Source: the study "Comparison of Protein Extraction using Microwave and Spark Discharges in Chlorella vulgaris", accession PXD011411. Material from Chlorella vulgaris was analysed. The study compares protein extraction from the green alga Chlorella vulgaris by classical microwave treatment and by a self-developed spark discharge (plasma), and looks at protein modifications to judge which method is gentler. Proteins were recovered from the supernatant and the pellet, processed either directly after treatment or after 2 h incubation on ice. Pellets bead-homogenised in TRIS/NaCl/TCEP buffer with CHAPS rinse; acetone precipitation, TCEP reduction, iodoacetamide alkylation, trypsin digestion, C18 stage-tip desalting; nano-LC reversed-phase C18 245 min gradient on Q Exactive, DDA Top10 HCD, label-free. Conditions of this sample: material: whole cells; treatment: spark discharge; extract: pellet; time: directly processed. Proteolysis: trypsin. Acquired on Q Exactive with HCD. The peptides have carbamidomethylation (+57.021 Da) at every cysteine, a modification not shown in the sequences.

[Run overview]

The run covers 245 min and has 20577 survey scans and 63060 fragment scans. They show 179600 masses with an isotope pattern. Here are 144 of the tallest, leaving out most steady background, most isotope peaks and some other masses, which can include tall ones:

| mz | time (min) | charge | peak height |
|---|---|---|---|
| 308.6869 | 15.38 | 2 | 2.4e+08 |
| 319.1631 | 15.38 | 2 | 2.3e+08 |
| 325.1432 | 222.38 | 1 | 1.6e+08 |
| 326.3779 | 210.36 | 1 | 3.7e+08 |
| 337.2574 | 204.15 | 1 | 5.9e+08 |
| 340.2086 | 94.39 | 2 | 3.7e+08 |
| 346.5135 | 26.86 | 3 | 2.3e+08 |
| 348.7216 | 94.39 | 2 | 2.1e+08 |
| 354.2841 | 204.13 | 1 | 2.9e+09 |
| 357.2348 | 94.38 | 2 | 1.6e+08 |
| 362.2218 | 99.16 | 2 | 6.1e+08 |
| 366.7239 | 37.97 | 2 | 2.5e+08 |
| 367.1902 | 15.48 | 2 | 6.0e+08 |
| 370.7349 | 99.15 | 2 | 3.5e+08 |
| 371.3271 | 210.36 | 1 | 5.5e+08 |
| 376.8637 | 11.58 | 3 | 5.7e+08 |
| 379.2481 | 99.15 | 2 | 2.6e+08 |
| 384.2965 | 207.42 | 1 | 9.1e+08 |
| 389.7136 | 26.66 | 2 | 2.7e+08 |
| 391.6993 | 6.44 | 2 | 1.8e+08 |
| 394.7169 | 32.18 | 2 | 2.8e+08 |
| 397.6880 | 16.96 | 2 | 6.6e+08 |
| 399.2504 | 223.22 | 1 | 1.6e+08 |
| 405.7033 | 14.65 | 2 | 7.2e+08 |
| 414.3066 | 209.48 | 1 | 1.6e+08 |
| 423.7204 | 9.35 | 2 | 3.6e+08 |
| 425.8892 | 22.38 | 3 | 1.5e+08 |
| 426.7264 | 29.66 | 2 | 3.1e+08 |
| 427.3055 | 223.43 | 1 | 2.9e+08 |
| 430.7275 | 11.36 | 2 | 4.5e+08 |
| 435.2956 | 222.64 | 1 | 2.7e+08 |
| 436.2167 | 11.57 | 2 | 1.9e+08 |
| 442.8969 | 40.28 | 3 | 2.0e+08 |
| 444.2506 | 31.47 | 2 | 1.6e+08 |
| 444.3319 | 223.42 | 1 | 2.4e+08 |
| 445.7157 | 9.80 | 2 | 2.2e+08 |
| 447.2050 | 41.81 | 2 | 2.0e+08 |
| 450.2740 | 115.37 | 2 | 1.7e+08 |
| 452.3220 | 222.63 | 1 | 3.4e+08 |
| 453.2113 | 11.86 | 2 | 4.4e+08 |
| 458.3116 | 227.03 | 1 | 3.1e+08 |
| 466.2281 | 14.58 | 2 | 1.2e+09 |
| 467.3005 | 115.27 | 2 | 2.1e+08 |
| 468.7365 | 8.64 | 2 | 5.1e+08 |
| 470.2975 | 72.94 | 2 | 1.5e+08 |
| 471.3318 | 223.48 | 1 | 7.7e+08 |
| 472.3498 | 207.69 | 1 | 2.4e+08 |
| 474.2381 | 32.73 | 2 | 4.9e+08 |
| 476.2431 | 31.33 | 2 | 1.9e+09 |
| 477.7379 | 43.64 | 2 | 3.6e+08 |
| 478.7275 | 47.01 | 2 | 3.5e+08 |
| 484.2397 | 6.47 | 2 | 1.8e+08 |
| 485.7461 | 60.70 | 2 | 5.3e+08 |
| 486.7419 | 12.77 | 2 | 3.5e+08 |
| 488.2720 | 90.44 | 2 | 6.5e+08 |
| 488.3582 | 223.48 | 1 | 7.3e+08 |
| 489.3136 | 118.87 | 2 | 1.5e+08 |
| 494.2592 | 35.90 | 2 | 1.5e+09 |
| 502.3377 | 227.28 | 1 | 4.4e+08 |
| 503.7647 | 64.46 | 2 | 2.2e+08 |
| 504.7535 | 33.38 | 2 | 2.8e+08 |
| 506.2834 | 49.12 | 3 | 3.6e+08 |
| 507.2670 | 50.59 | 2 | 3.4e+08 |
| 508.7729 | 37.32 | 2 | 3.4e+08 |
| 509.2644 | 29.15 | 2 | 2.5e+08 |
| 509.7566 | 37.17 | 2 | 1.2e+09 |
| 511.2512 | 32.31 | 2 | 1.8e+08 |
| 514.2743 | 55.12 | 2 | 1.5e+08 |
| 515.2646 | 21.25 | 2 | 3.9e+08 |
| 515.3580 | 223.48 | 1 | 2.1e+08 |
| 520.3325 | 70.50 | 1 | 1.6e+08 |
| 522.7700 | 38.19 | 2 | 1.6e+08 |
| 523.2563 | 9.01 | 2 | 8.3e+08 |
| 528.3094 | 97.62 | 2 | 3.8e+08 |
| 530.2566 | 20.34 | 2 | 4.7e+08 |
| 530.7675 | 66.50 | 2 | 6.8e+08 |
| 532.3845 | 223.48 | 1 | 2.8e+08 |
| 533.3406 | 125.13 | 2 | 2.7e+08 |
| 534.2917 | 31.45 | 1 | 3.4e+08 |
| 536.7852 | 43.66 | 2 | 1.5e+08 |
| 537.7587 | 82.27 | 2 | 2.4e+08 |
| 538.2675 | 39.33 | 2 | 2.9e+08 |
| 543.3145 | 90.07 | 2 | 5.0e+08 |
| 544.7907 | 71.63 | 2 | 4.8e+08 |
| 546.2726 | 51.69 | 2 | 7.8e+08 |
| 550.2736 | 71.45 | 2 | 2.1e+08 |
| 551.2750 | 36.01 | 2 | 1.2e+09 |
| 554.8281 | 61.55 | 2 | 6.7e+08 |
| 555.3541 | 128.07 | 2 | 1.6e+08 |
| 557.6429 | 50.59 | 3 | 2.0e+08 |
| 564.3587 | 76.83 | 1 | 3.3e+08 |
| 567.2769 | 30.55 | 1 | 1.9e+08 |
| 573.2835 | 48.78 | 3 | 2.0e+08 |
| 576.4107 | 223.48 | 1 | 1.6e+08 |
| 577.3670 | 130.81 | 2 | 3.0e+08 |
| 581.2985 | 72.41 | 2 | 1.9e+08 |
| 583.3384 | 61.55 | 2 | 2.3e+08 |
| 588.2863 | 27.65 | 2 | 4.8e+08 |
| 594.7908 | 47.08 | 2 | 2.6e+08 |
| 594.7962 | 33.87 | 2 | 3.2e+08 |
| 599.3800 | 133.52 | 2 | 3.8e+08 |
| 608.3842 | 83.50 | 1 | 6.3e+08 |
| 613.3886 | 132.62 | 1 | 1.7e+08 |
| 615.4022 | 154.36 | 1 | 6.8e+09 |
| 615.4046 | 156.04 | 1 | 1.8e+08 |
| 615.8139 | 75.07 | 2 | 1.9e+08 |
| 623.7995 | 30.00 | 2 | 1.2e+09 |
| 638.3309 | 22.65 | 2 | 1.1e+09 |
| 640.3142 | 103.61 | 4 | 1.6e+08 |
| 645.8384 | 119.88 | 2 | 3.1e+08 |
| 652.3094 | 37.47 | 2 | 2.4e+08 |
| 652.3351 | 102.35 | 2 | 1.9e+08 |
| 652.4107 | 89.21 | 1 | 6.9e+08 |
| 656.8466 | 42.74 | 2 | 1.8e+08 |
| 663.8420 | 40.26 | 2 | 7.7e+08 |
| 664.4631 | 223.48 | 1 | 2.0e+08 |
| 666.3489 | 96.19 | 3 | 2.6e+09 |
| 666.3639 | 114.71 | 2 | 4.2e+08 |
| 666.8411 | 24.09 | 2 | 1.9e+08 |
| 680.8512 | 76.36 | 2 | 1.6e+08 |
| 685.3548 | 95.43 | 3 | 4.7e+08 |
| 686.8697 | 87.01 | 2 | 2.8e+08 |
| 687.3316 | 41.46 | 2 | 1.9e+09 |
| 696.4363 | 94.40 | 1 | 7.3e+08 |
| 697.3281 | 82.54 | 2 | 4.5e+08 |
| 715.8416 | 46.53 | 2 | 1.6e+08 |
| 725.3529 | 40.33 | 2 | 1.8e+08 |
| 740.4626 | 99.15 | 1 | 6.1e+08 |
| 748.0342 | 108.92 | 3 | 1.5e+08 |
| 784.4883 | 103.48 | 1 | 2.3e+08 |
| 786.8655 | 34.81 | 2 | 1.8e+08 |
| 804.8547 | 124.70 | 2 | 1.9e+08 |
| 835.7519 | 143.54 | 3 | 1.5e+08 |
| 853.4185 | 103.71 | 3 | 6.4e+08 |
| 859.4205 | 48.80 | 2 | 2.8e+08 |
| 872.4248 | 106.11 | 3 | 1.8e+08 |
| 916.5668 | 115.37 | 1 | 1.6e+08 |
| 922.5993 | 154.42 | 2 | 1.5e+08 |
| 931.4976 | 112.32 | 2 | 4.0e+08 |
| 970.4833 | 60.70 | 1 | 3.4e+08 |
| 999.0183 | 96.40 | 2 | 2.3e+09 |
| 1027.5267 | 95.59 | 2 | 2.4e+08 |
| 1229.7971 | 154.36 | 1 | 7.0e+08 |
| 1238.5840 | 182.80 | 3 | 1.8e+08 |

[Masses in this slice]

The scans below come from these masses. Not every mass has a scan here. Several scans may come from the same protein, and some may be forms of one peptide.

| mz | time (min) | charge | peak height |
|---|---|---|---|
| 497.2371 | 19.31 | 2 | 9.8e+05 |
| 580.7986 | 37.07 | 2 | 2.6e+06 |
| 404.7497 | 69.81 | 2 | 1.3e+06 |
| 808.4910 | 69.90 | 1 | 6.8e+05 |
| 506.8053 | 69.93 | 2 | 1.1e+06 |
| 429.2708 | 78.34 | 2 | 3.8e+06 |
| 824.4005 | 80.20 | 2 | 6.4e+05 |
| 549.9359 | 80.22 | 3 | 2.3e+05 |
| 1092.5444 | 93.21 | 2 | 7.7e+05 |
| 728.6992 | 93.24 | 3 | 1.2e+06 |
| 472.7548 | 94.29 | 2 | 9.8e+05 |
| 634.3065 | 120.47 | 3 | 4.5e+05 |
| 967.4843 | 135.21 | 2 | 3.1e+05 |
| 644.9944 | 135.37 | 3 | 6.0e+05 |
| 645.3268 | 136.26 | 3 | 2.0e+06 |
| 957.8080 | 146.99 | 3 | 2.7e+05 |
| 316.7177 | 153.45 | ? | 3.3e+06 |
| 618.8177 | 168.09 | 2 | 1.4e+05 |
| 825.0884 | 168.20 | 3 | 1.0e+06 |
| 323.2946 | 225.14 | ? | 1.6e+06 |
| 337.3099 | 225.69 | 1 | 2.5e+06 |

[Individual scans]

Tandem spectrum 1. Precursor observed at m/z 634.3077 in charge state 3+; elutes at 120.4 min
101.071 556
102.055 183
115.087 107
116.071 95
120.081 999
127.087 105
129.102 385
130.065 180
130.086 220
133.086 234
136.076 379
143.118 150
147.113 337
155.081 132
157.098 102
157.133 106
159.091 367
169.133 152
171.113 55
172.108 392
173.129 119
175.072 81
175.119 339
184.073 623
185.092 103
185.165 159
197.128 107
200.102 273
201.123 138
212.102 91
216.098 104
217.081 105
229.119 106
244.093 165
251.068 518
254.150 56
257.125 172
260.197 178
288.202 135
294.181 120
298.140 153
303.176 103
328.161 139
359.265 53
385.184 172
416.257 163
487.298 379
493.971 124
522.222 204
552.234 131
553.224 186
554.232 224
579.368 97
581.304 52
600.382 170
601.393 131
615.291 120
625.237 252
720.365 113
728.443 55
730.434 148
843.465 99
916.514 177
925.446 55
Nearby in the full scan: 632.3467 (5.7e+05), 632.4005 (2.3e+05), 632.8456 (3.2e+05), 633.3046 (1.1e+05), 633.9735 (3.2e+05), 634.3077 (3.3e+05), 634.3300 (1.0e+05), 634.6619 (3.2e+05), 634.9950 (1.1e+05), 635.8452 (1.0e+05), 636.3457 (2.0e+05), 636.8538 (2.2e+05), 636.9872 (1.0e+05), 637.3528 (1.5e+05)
Explained peaks: imm Q (101.071) | imm F (120.081) | imm Y (136.076) | a2 (175.072) | y1 (175.119) | b3-H2O (298.140) | y3 (303.176) | y4 (416.257) | y5 (487.298) | y6 (600.382) | y7 (728.443) | y8 (843.465)
Putative peptide: DSITTYDNFDQLALAGR isolated at M+1 - 90%
Protein: Clathrin heavy chain (D9Q98_003827, A0A9D4YYG0)

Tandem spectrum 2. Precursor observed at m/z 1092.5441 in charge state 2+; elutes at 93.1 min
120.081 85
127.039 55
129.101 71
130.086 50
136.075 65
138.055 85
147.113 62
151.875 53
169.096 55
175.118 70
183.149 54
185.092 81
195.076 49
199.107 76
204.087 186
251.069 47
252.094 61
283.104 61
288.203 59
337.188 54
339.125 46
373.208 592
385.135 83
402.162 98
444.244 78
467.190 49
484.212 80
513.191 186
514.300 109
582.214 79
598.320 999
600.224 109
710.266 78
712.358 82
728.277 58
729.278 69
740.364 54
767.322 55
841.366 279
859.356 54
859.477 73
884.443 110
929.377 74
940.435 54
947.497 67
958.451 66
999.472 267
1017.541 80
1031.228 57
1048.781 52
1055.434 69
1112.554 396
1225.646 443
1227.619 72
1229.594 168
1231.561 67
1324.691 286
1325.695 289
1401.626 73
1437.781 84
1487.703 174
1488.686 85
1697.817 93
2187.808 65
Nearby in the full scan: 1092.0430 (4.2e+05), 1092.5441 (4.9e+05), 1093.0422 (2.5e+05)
Explained peaks: y1-H2O (129.101) | y1-NH3 (130.086) | y1 (147.113) | internal AP (169.096) | y3 (373.208) | b4-H2O (385.135) | internal TGDQ (402.162) | y4 (444.244) | b5-H2O (513.191) | y6 (598.320) | b6-H2O (600.224) | y7 (712.358) | b7-H2O (728.277) | b7-NH3 (729.278) | b8-H2O (841.366) | y9 (884.443) | b9-H2O (940.435) | b9 (958.451) | y10 (999.472) | y11 (1112.554) | y12 (1225.646) | y13 (1324.691) | y13 M+1 (1325.695) | y14 (1437.781)
Putative peptide: ETGDQSQLVIIDTANPGAPEK isolated at M+1 - 99%
Protein: Clathrin heavy chain (D9Q98_003827, A0A9D4YYG0)

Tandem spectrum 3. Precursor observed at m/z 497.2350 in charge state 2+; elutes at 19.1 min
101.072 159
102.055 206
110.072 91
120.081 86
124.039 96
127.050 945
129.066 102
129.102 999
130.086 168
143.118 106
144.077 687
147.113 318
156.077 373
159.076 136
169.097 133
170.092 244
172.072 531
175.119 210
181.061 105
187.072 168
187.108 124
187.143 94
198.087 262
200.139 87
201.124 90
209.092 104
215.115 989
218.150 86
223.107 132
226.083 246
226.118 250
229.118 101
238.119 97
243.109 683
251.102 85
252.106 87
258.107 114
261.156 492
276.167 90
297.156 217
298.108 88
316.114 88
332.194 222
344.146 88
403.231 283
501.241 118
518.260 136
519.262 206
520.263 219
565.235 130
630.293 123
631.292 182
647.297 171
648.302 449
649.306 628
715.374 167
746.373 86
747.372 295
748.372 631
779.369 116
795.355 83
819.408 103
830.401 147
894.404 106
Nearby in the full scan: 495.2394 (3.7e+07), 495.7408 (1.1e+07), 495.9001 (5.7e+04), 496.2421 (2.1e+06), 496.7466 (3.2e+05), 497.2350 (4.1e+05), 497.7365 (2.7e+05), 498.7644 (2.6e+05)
Explained peaks: imm E (102.055) | y1 (175.119) | a2 (187.108) | y4-CH4SO (501.241) | y4 (565.235) | y6-CH4SO (715.374) | y6 (779.369) | y7-CH4SO (830.401) | y7 (894.404)
Putative peptide: VDTLM[Oxidation]NER - 45%
Protein: Clathrin heavy chain (D9Q98_003827, A0A9D4YYG0), if the peptide is right

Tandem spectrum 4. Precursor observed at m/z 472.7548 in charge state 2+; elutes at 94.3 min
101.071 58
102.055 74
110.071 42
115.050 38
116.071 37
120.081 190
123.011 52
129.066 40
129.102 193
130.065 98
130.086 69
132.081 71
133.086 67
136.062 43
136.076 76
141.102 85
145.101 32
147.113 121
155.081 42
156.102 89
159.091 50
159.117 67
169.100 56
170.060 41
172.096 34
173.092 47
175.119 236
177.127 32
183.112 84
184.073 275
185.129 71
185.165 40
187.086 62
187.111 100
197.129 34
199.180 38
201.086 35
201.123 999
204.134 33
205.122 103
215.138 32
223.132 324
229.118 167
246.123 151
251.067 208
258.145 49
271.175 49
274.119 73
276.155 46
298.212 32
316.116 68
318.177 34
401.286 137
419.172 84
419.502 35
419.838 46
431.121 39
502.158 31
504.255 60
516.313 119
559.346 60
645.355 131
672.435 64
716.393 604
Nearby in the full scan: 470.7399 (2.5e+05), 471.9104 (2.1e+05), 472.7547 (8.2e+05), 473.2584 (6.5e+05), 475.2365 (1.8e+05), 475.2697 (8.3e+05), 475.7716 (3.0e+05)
Explained peaks: imm E (102.055) | y1 (175.119) | a2 (201.123) | b2 (229.118) | y2-NH3 (271.175) | internal AED (316.116) | y3 (401.286) | y4 (516.313) | y5 (645.355) | y6 (716.393)
Putative peptide: DIAEDLLR - 99%
Protein: Clathrin heavy chain (D9Q98_003827, A0A9D4YYG0)

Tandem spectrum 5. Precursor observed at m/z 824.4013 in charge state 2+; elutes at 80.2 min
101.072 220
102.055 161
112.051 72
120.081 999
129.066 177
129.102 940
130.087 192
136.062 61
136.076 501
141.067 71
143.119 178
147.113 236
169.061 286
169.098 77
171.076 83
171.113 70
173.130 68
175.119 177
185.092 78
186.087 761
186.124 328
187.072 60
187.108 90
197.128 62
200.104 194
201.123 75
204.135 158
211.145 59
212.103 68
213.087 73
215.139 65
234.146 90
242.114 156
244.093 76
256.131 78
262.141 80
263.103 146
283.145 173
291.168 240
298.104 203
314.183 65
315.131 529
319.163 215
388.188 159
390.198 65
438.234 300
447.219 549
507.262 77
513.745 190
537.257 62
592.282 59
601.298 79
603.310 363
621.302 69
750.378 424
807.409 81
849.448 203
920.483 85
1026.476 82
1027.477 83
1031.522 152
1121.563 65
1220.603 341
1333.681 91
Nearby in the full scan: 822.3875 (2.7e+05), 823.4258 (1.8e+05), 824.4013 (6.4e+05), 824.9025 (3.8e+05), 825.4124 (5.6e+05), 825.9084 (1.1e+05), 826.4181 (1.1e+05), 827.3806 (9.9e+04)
Explained peaks: imm Q (101.072) | imm E (102.055) | imm F (120.081) | internal GA (129.066) | internal LG-CO (143.119) | b2-NH3 (169.061) | internal LG (171.113) | b2 (186.087) | internal GK (186.124) | internal QA (200.104) | internal DQ (244.093) | y2 (262.141) | b3-NH3 (298.104) | internal GAGK (314.183) | b3 (315.131) | y3 (319.163) | y4 (390.198) | y5 (447.219) | y7 (603.310) | y8 (750.378) | y9 (849.448) | y10 (920.483) | b10-H2O (1027.477) | y11-NH3 (1031.522) | y13 (1220.603) | y14 (1333.681)
Putative peptide: GQELGDQAVFGVGAGKD - 99%
Protein: Divinyl chlorophyllide a 8-vinyl-reductase, chloroplastic (D9Q98_006701, A0A9D4YVC1)

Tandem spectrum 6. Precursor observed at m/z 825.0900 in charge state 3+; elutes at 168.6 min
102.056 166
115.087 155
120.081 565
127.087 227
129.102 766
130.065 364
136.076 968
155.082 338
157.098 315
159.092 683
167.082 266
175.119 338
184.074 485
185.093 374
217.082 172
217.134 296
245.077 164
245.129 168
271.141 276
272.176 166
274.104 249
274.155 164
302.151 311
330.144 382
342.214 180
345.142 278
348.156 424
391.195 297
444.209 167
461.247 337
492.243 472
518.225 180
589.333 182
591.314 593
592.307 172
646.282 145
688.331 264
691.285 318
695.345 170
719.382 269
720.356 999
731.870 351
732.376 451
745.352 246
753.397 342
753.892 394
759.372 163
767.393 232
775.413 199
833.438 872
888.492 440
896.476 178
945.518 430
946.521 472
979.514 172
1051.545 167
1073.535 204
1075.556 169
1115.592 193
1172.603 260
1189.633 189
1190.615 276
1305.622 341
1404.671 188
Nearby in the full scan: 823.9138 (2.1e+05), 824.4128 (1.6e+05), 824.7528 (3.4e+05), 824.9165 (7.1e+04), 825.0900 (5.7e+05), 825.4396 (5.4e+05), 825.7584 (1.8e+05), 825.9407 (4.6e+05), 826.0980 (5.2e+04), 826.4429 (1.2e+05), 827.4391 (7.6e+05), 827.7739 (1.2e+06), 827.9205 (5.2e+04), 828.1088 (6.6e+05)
Explained peaks: imm E (102.056) | a2 (129.102) | b2 (157.098) | y1 (175.119) | b3 (271.141) | y3 (391.195) | y4 (492.243) | y5 (591.314) | b8-NH3 (695.345) | y6 (720.356) | y7 (833.438) | y8 (946.521) | b12-NH3 (1051.545) | y9 (1075.556) | y11 (1305.622)
Putative peptide: VGNVAAEALATAVDDELLEVTSER isolated at M+1 - 99%
Protein: Uncharacterized protein (D9Q98_008361, A0A9D4TGK5)

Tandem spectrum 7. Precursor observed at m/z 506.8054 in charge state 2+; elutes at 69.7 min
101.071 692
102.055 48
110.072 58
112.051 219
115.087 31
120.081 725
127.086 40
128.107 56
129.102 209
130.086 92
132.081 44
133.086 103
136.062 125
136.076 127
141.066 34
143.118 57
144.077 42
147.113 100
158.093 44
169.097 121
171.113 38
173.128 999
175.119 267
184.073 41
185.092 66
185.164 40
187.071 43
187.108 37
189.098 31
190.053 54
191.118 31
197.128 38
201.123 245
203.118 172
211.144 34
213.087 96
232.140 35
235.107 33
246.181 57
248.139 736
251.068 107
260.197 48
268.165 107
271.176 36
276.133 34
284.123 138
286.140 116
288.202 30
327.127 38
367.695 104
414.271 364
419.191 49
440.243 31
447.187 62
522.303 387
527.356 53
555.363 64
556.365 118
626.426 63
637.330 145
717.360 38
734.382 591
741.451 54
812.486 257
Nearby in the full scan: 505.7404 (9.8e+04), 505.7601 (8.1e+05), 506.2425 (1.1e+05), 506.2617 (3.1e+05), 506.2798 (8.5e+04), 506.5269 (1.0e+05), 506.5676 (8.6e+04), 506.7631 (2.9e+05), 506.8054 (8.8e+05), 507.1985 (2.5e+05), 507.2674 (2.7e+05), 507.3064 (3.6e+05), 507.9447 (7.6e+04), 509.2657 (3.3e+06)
Explained peaks: y1-H2O (129.102) | y1-NH3 (130.086) | y1 (147.113) | a2 (173.128) | b2 (201.123) | y2 (246.181) | internal PAV (268.165) | internal VAD (286.140) | y4 (414.271) | y5 (527.356) | y6 (626.426) | y7 (741.451) | y8 (812.486)
Putative peptide: TVADVLPAVK - 99%
Protein: Prefoldin subunit 2 (D9Q98_000623, A0A9D4TYG7)

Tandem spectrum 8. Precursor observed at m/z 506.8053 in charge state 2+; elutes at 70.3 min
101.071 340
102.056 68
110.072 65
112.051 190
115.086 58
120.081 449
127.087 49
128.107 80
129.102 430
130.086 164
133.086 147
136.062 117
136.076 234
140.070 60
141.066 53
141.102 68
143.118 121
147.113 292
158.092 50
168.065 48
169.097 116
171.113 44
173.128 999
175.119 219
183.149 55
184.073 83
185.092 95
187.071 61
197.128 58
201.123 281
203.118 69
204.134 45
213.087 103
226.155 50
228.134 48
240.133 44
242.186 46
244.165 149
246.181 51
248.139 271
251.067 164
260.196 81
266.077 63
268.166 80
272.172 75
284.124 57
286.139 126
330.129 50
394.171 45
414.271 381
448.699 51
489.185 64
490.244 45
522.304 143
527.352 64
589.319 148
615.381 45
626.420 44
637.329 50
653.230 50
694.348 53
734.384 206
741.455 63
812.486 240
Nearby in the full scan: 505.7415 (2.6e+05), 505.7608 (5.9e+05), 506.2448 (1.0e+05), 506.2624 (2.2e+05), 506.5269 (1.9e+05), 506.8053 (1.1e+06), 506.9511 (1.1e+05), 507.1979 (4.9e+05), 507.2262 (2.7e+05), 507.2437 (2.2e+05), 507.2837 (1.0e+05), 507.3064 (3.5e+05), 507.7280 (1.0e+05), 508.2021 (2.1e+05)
The same precursor as scan 7. Shared peaks include scan 7's b2, y1, y2, y4, y5, y6, y7 and y8.
Explained peaks: y1-H2O (129.102) | y1-NH3 (130.086) | y1 (147.113) | a2 (173.128) | b2 (201.123) | a3 (244.165) | y2 (246.181) | internal PAV (268.166) | internal VAD (286.139) | y4 (414.271) | y5 (527.352) | y6 (626.420) | y7 (741.455) | y8 (812.486)
Putative peptide: TVADVLPAVK - 99%
Protein: Prefoldin subunit 2 (D9Q98_000623, A0A9D4TYG7)

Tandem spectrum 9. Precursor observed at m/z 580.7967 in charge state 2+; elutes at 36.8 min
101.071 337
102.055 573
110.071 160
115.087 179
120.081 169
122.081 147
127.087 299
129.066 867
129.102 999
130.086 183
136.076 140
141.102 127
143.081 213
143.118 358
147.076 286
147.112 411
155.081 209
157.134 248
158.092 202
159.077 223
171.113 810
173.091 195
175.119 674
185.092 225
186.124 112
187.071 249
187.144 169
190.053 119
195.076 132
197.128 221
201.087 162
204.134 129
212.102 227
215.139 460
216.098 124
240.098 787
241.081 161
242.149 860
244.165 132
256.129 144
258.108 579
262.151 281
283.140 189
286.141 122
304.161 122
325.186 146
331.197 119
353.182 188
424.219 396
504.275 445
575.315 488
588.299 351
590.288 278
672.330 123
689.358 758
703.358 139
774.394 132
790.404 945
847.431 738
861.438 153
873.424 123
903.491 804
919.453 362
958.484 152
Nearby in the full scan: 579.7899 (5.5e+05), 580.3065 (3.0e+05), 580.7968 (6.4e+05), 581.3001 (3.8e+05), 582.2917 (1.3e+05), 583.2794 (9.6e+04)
Explained peaks: imm Q (101.071) | a1 (102.055) | y1-NH3 (158.092) | y1 (175.119) | b2-H2O (240.098) | b2-NH3 (241.081) | b2 (258.108) | y2 (304.161) | b3-H2O (353.182) | y4 (504.275) | y5 (575.315) | y6-NH3 (672.330) | y6 (689.358) | y7 (790.404) | y8 (903.491)
Putative peptide: EQLTNASIER - 99%
Protein: Prefoldin subunit 2 (D9Q98_000623, A0A9D4TYG7)

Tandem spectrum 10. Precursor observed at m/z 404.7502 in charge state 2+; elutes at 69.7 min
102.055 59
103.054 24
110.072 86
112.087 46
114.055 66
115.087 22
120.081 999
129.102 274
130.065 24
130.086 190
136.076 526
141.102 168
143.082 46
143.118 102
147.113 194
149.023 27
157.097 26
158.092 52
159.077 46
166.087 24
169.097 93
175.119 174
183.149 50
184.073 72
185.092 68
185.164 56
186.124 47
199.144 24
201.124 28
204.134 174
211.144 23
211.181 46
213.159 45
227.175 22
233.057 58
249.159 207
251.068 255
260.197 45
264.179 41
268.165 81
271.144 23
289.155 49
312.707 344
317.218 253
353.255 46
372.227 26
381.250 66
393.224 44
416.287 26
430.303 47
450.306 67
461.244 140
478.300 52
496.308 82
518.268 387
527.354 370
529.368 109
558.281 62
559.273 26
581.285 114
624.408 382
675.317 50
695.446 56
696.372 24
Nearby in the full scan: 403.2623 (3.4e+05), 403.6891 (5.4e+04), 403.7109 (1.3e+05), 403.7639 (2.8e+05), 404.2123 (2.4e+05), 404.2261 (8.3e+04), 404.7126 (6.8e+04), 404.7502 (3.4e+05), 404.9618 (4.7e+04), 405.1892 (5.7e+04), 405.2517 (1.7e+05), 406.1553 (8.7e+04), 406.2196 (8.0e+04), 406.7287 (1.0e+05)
Explained peaks: b1 (114.055) | y1-H2O (129.102) | y1-NH3 (130.086) | y1 (147.113) | a2 (157.097) | b2 (185.092) | y2 (260.197) | y5^2 (264.179) | internal PIG (268.165) | y6^2 (312.707) | y3 (317.218) | internal PIGL (381.250) | y4 (430.303) | internal PPIGL (478.300) | y5 (527.354) | y6 (624.408) | y7 (695.446)
Putative peptide: [Acetyl]-AAPPIGLK - 99%
Protein: Clathrin heavy chain (D9Q98_003827, A0A9D4YYG0)

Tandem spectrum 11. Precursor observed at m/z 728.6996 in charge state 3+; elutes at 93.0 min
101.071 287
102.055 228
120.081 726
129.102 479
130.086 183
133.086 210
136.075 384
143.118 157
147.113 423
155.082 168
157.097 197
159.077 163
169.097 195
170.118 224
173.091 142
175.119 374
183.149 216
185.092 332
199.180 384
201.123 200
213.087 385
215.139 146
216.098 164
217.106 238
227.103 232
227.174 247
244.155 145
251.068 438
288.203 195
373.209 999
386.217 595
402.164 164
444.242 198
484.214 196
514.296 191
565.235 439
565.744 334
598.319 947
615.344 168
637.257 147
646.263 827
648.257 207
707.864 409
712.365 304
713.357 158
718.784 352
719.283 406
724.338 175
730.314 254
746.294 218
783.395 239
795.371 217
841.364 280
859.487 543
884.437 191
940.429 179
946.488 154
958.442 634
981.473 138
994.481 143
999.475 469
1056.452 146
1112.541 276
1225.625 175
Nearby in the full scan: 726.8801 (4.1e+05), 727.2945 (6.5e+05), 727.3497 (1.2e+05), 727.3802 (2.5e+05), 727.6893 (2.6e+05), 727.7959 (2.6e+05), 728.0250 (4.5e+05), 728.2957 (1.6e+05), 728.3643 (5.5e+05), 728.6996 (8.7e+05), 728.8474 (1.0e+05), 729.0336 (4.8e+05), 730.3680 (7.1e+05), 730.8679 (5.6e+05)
Explained peaks: imm Q (101.071) | a1 (102.055) | y1-H2O (129.102) | y1-NH3 (130.086) | y1 (147.113) | b2-H2O (213.087) | y3 (373.209) | y4 (444.242) | y6 (598.319) | y7 (712.365) | b7 (746.294) | y8 (783.395) | b8-H2O (841.364) | y9 (884.437) | b9-H2O (940.429) | b9 (958.442) | y10-H2O (981.473) | y10 (999.475) | y11 (1112.541) | y12 (1225.625)
Putative peptide: ETGDQSQLVIIDTANPGAPEK isolated at M+1 - 99%
Protein: Clathrin heavy chain (D9Q98_003827, A0A9D4YYG0)

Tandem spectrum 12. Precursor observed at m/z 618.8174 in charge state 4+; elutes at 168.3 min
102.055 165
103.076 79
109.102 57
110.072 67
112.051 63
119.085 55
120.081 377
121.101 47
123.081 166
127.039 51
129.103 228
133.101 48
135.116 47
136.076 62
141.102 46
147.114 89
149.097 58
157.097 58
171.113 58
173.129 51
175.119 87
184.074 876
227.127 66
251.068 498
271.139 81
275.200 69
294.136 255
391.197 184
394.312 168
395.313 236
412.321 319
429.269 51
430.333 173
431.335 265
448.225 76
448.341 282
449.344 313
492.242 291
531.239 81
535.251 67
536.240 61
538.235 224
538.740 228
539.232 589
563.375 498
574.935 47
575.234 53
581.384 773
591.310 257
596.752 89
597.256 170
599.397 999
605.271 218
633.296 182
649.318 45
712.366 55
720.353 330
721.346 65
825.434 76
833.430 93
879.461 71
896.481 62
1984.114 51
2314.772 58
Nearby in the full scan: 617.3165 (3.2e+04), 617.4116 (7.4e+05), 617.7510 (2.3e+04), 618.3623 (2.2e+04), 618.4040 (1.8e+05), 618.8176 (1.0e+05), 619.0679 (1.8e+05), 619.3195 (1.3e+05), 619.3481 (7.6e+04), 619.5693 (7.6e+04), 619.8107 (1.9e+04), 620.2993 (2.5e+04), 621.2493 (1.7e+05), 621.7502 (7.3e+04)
Explained peaks: imm E (102.055) | a2 (129.103) | b2 (157.097) | y1 (175.119) | b3 (271.139) | y3 (391.197) | y4 (492.242) | y5 (591.310) | b8 (712.366) | y6 (720.353) | b9 (825.434) | y7 (833.430) | b10-NH3 (879.461) | b10 (896.481)
Putative peptide: VGNVAAEALATAVDDELLEVTSER - 90%
Protein: Uncharacterized protein (D9Q98_008361, A0A9D4TGK5)

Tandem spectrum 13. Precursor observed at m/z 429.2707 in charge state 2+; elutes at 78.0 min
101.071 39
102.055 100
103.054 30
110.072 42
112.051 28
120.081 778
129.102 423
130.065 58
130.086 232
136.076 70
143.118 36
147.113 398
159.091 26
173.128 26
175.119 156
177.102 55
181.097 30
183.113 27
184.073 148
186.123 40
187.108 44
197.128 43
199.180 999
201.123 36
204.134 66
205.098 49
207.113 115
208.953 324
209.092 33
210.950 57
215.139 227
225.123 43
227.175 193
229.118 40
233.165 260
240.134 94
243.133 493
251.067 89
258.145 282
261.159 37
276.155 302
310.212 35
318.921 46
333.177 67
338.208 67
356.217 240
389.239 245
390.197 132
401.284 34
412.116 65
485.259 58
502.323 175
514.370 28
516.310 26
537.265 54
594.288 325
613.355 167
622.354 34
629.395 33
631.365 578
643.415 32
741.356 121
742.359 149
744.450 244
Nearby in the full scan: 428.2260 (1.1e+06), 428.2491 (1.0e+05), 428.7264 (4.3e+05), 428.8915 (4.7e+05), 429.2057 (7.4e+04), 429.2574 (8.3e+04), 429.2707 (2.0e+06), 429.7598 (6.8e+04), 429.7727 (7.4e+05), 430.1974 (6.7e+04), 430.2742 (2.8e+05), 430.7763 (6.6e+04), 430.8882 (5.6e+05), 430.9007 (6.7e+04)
Explained peaks: imm E (102.055) | y1-H2O (129.102) | y1-NH3 (130.086) | y1 (147.113) | a2 (199.180) | internal IE-CO (215.139) | internal IE-H2O (225.123) | b2 (227.175) | internal IE (243.133) | y2-H2O (258.145) | y2 (276.155) | b3-H2O (338.208) | b3 (356.217) | y3 (389.239) | internal ELLE (485.259) | y4 (502.323) | y5-H2O (613.355) | y5 (631.365) | y6 (744.450)
Putative peptide: LIELLEK - 99%
Protein: Clathrin heavy chain (D9Q98_003827, A0A9D4YYG0)

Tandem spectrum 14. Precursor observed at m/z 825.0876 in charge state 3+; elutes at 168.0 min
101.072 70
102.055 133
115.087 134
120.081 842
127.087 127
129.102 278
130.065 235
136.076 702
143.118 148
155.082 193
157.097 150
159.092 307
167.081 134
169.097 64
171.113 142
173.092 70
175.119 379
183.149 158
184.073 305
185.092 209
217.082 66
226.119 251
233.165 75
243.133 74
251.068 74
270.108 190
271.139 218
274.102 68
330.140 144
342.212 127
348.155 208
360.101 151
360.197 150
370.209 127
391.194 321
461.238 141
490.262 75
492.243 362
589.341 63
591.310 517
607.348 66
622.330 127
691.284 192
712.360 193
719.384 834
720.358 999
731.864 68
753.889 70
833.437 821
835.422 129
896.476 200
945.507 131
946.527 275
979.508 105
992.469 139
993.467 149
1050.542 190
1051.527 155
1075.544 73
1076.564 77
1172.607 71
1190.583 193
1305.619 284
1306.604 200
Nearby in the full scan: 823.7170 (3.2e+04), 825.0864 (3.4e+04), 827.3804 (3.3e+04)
Explained peaks: imm E (102.055) | a2 (129.102) | internal VA-CO (143.118) | internal AT-H2O (155.082) | b2 (157.097) | internal VA (171.113) | internal AT (173.092) | y1 (175.119) | internal SE (217.082) | internal EL (243.133) | b3 (271.139) | a4 (342.212) | b4 (370.209) | y3 (391.194) | y4 (492.243) | y5 (591.310) | b8 (712.360) | y6 (720.358) | y7 (833.437) | b10 (896.476) | y8 (946.527) | b11-H2O (979.508) | y10 (1190.583) | y11 (1305.619)
Putative peptide: VGNVAAEALATAVDDELLEVTSER isolated at M+1 - 99%
Protein: Uncharacterized protein (D9Q98_008361, A0A9D4TGK5)

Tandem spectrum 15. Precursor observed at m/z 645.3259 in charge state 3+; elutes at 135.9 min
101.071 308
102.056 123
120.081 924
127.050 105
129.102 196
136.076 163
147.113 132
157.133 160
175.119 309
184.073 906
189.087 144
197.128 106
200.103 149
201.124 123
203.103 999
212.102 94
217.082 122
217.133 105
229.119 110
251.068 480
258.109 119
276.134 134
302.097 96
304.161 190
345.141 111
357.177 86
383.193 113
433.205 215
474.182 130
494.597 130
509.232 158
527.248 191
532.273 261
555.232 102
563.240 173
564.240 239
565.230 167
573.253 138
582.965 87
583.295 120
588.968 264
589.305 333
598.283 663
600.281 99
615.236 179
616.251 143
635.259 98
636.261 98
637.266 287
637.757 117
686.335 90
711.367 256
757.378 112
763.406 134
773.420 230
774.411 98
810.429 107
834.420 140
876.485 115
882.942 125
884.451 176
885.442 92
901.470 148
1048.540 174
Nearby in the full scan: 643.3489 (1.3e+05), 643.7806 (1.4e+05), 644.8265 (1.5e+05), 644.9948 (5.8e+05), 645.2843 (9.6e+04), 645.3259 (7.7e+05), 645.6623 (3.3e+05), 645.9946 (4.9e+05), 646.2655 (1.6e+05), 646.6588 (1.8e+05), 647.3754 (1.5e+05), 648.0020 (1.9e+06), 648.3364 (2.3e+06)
Explained peaks: imm Q (101.071) | imm E (102.056) | imm F (120.081) | y1 (175.119) | a2 (189.087) | b2 (217.082) | y2 (304.161) | b3 (345.141) | internal QEV (357.177) | y3 (433.205) | b4 (474.182) | y4 (532.273) | b5 (573.253) | b6 (686.335) | b7 (757.378) | y6 (773.420) | y7-NH3 (884.451) | b8 (885.442) | y7 (901.470) | y8 (1048.540)
Putative peptide: SEQEVLAQFQQLVEER isolated at M+1 - 99%
Protein: Prefoldin subunit 2 (D9Q98_000623, A0A9D4TYG7)

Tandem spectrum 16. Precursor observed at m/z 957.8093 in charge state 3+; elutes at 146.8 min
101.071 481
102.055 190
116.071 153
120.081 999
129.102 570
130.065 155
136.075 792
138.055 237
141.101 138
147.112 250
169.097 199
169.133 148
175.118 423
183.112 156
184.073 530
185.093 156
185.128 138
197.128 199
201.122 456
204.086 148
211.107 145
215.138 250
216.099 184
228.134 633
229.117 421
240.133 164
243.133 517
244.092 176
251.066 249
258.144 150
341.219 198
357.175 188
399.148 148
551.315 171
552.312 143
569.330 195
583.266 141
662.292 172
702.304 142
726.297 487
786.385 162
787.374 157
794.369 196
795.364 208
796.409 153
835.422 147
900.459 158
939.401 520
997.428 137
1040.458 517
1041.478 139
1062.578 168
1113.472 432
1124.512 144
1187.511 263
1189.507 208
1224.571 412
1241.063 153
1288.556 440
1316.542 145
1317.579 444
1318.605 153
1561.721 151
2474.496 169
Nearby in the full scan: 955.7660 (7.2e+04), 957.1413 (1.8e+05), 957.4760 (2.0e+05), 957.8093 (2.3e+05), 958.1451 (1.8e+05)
Explained peaks: imm Q (101.071) | a1 (102.055) | imm F (120.081) | y1-H2O (129.102) | y1 (147.112) | a2 (201.122) | b2-H2O (211.107) | b2 (229.117) | internal TGV-H2O (240.133) | internal TGV (258.144) | internal LNL (341.219) | b5-H2O (551.315) | b5-NH3 (552.312) | b5 (569.330) | y6-CH4SO (662.292) | y6 (726.297) | y8 (939.401) | y9 (1040.458) | y10 (1187.511) | y11-CH4SO (1224.571) | y11 (1288.556)
Putative peptide: EVLNLLDTGVQQSAITFTNVTM[Oxidation]ESDK isolated at M+2 - 85%
Protein: Clathrin heavy chain (D9Q98_003827, A0A9D4YYG0)

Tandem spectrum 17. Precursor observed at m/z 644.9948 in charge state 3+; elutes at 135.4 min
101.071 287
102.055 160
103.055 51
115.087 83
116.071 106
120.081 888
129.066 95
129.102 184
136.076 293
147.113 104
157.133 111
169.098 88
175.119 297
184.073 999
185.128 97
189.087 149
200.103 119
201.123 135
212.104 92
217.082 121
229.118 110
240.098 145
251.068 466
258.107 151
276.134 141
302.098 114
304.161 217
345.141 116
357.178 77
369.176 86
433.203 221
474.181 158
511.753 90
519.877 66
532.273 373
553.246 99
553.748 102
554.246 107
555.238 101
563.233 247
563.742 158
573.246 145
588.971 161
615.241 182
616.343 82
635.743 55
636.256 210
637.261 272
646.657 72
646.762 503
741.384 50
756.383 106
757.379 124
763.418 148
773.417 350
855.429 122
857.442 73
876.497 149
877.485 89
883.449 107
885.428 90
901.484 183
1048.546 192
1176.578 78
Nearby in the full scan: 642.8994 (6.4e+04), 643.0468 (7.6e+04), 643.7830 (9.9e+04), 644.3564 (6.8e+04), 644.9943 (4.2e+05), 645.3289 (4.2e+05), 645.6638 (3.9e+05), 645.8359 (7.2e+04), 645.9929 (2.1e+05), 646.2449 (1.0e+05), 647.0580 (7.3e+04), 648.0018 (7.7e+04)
Explained peaks: imm Q (101.071) | imm E (102.055) | imm F (120.081) | y1 (175.119) | a2 (189.087) | b2 (217.082) | y2 (304.161) | b3 (345.141) | internal QEV (357.178) | y3 (433.203) | b4 (474.181) | y4 (532.273) | b5-H2O (555.238) | b5 (573.246) | y6-NH3 (756.383) | b7 (757.379) | y6 (773.417) | a8 (857.442) | b8 (885.428) | y7 (901.484) | y8 (1048.546)
Putative peptide: SEQEVLAQFQQLVEER - 99%
Protein: Prefoldin subunit 2 (D9Q98_000623, A0A9D4TYG7)

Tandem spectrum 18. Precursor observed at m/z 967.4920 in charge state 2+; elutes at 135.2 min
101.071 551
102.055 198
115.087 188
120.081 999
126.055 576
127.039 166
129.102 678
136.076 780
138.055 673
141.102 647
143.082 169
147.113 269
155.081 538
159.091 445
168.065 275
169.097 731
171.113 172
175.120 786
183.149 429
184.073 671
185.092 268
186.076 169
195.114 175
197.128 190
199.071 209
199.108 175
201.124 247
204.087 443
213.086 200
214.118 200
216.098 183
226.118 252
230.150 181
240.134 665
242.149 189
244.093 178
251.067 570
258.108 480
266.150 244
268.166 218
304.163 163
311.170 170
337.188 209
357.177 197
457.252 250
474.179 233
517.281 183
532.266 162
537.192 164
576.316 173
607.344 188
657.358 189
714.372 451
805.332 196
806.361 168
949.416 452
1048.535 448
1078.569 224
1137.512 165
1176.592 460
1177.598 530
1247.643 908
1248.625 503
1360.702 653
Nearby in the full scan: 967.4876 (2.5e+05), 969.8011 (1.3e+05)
Explained peaks: imm Q (101.071) | imm E (102.055) | imm F (120.081) | y1 (175.120) | b2-H2O (199.071) | y2 (304.163) | internal QEV (357.177) | b4 (474.179) | y4 (532.266) | y8 (1048.535) | y9 (1176.592) | y9 M+1 (1177.598) | y10 (1247.643) | y11 (1360.702)
Putative peptide: SEQEVLAQFQQLVEER isolated at M+1 - 99%
Protein: Prefoldin subunit 2 (D9Q98_000623, A0A9D4TYG7)

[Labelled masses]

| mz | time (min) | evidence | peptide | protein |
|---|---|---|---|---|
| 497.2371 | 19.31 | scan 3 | VDTLM[Oxidation]NER (only a guess) | Clathrin heavy chain (A0A9D4YYG0), if the peptide is right |
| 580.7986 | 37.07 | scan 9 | EQLTNASIER | Prefoldin subunit 2 (A0A9D4TYG7) |
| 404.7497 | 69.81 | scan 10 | [Acetyl]-AAPPIGLK | Clathrin heavy chain (A0A9D4YYG0) |
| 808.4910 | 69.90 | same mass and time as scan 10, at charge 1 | [Acetyl]-AAPPIGLK | Clathrin heavy chain (A0A9D4YYG0) |
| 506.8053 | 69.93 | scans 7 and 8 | TVADVLPAVK | Prefoldin subunit 2 (A0A9D4TYG7) |
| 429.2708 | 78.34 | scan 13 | LIELLEK | Clathrin heavy chain (A0A9D4YYG0) |
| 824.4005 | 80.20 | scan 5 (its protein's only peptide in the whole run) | GQELGDQAVFGVGAGKD | Divinyl chlorophyllide a 8-vinyl-reductase, chloroplastic (A0A9D4YVC1) (rests on one peptide) |
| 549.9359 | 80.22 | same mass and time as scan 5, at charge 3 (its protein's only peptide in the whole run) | GQELGDQAVFGVGAGKD | Divinyl chlorophyllide a 8-vinyl-reductase, chloroplastic (A0A9D4YVC1) (rests on one peptide) |
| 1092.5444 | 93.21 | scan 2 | ETGDQSQLVIIDTANPGAPEK isolated at M+1 | Clathrin heavy chain (A0A9D4YYG0) |
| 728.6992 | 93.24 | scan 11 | ETGDQSQLVIIDTANPGAPEK isolated at M+1 | Clathrin heavy chain (A0A9D4YYG0) |
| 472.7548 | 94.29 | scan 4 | DIAEDLLR | Clathrin heavy chain (A0A9D4YYG0) |
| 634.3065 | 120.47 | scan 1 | DSITTYDNFDQLALAGR isolated at M+1 | Clathrin heavy chain (A0A9D4YYG0) |
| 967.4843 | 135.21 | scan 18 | SEQEVLAQFQQLVEER isolated at M+1 | Prefoldin subunit 2 (A0A9D4TYG7) |
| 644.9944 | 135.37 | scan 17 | SEQEVLAQFQQLVEER | Prefoldin subunit 2 (A0A9D4TYG7) |
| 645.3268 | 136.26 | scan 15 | SEQEVLAQFQQLVEER isolated at M+1 | Prefoldin subunit 2 (A0A9D4TYG7) |
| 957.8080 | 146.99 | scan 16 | EVLNLLDTGVQQSAITFTNVTM[Oxidation]ESDK isolated at M+2 | Clathrin heavy chain (A0A9D4YYG0) |
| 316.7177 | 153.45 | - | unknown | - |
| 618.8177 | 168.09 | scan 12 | VGNVAAEALATAVDDELLEVTSER | Uncharacterized protein (A0A9D4TGK5) |
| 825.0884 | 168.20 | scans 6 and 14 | VGNVAAEALATAVDDELLEVTSER isolated at M+1 | Uncharacterized protein (A0A9D4TGK5) |
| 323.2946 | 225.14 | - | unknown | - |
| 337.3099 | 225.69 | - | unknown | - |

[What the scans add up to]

- Scans 1, 2, 4, 10, 11, 13 and 16: 6 peptides of Clathrin heavy chain (D9Q98_003827, A0A9D4YYG0). These scans cover residues 2-35, 41-61, 1016-1022, 1494-1510 and 1560-1567 of its 1680 residues. Scan 3 may belong here too.
- Scans 7, 8, 9, 15, 17 and 18: 3 peptides of Prefoldin subunit 2 (D9Q98_000623, A0A9D4TYG7). These scans cover residues 7-32 and 67-76 of its 140 residues.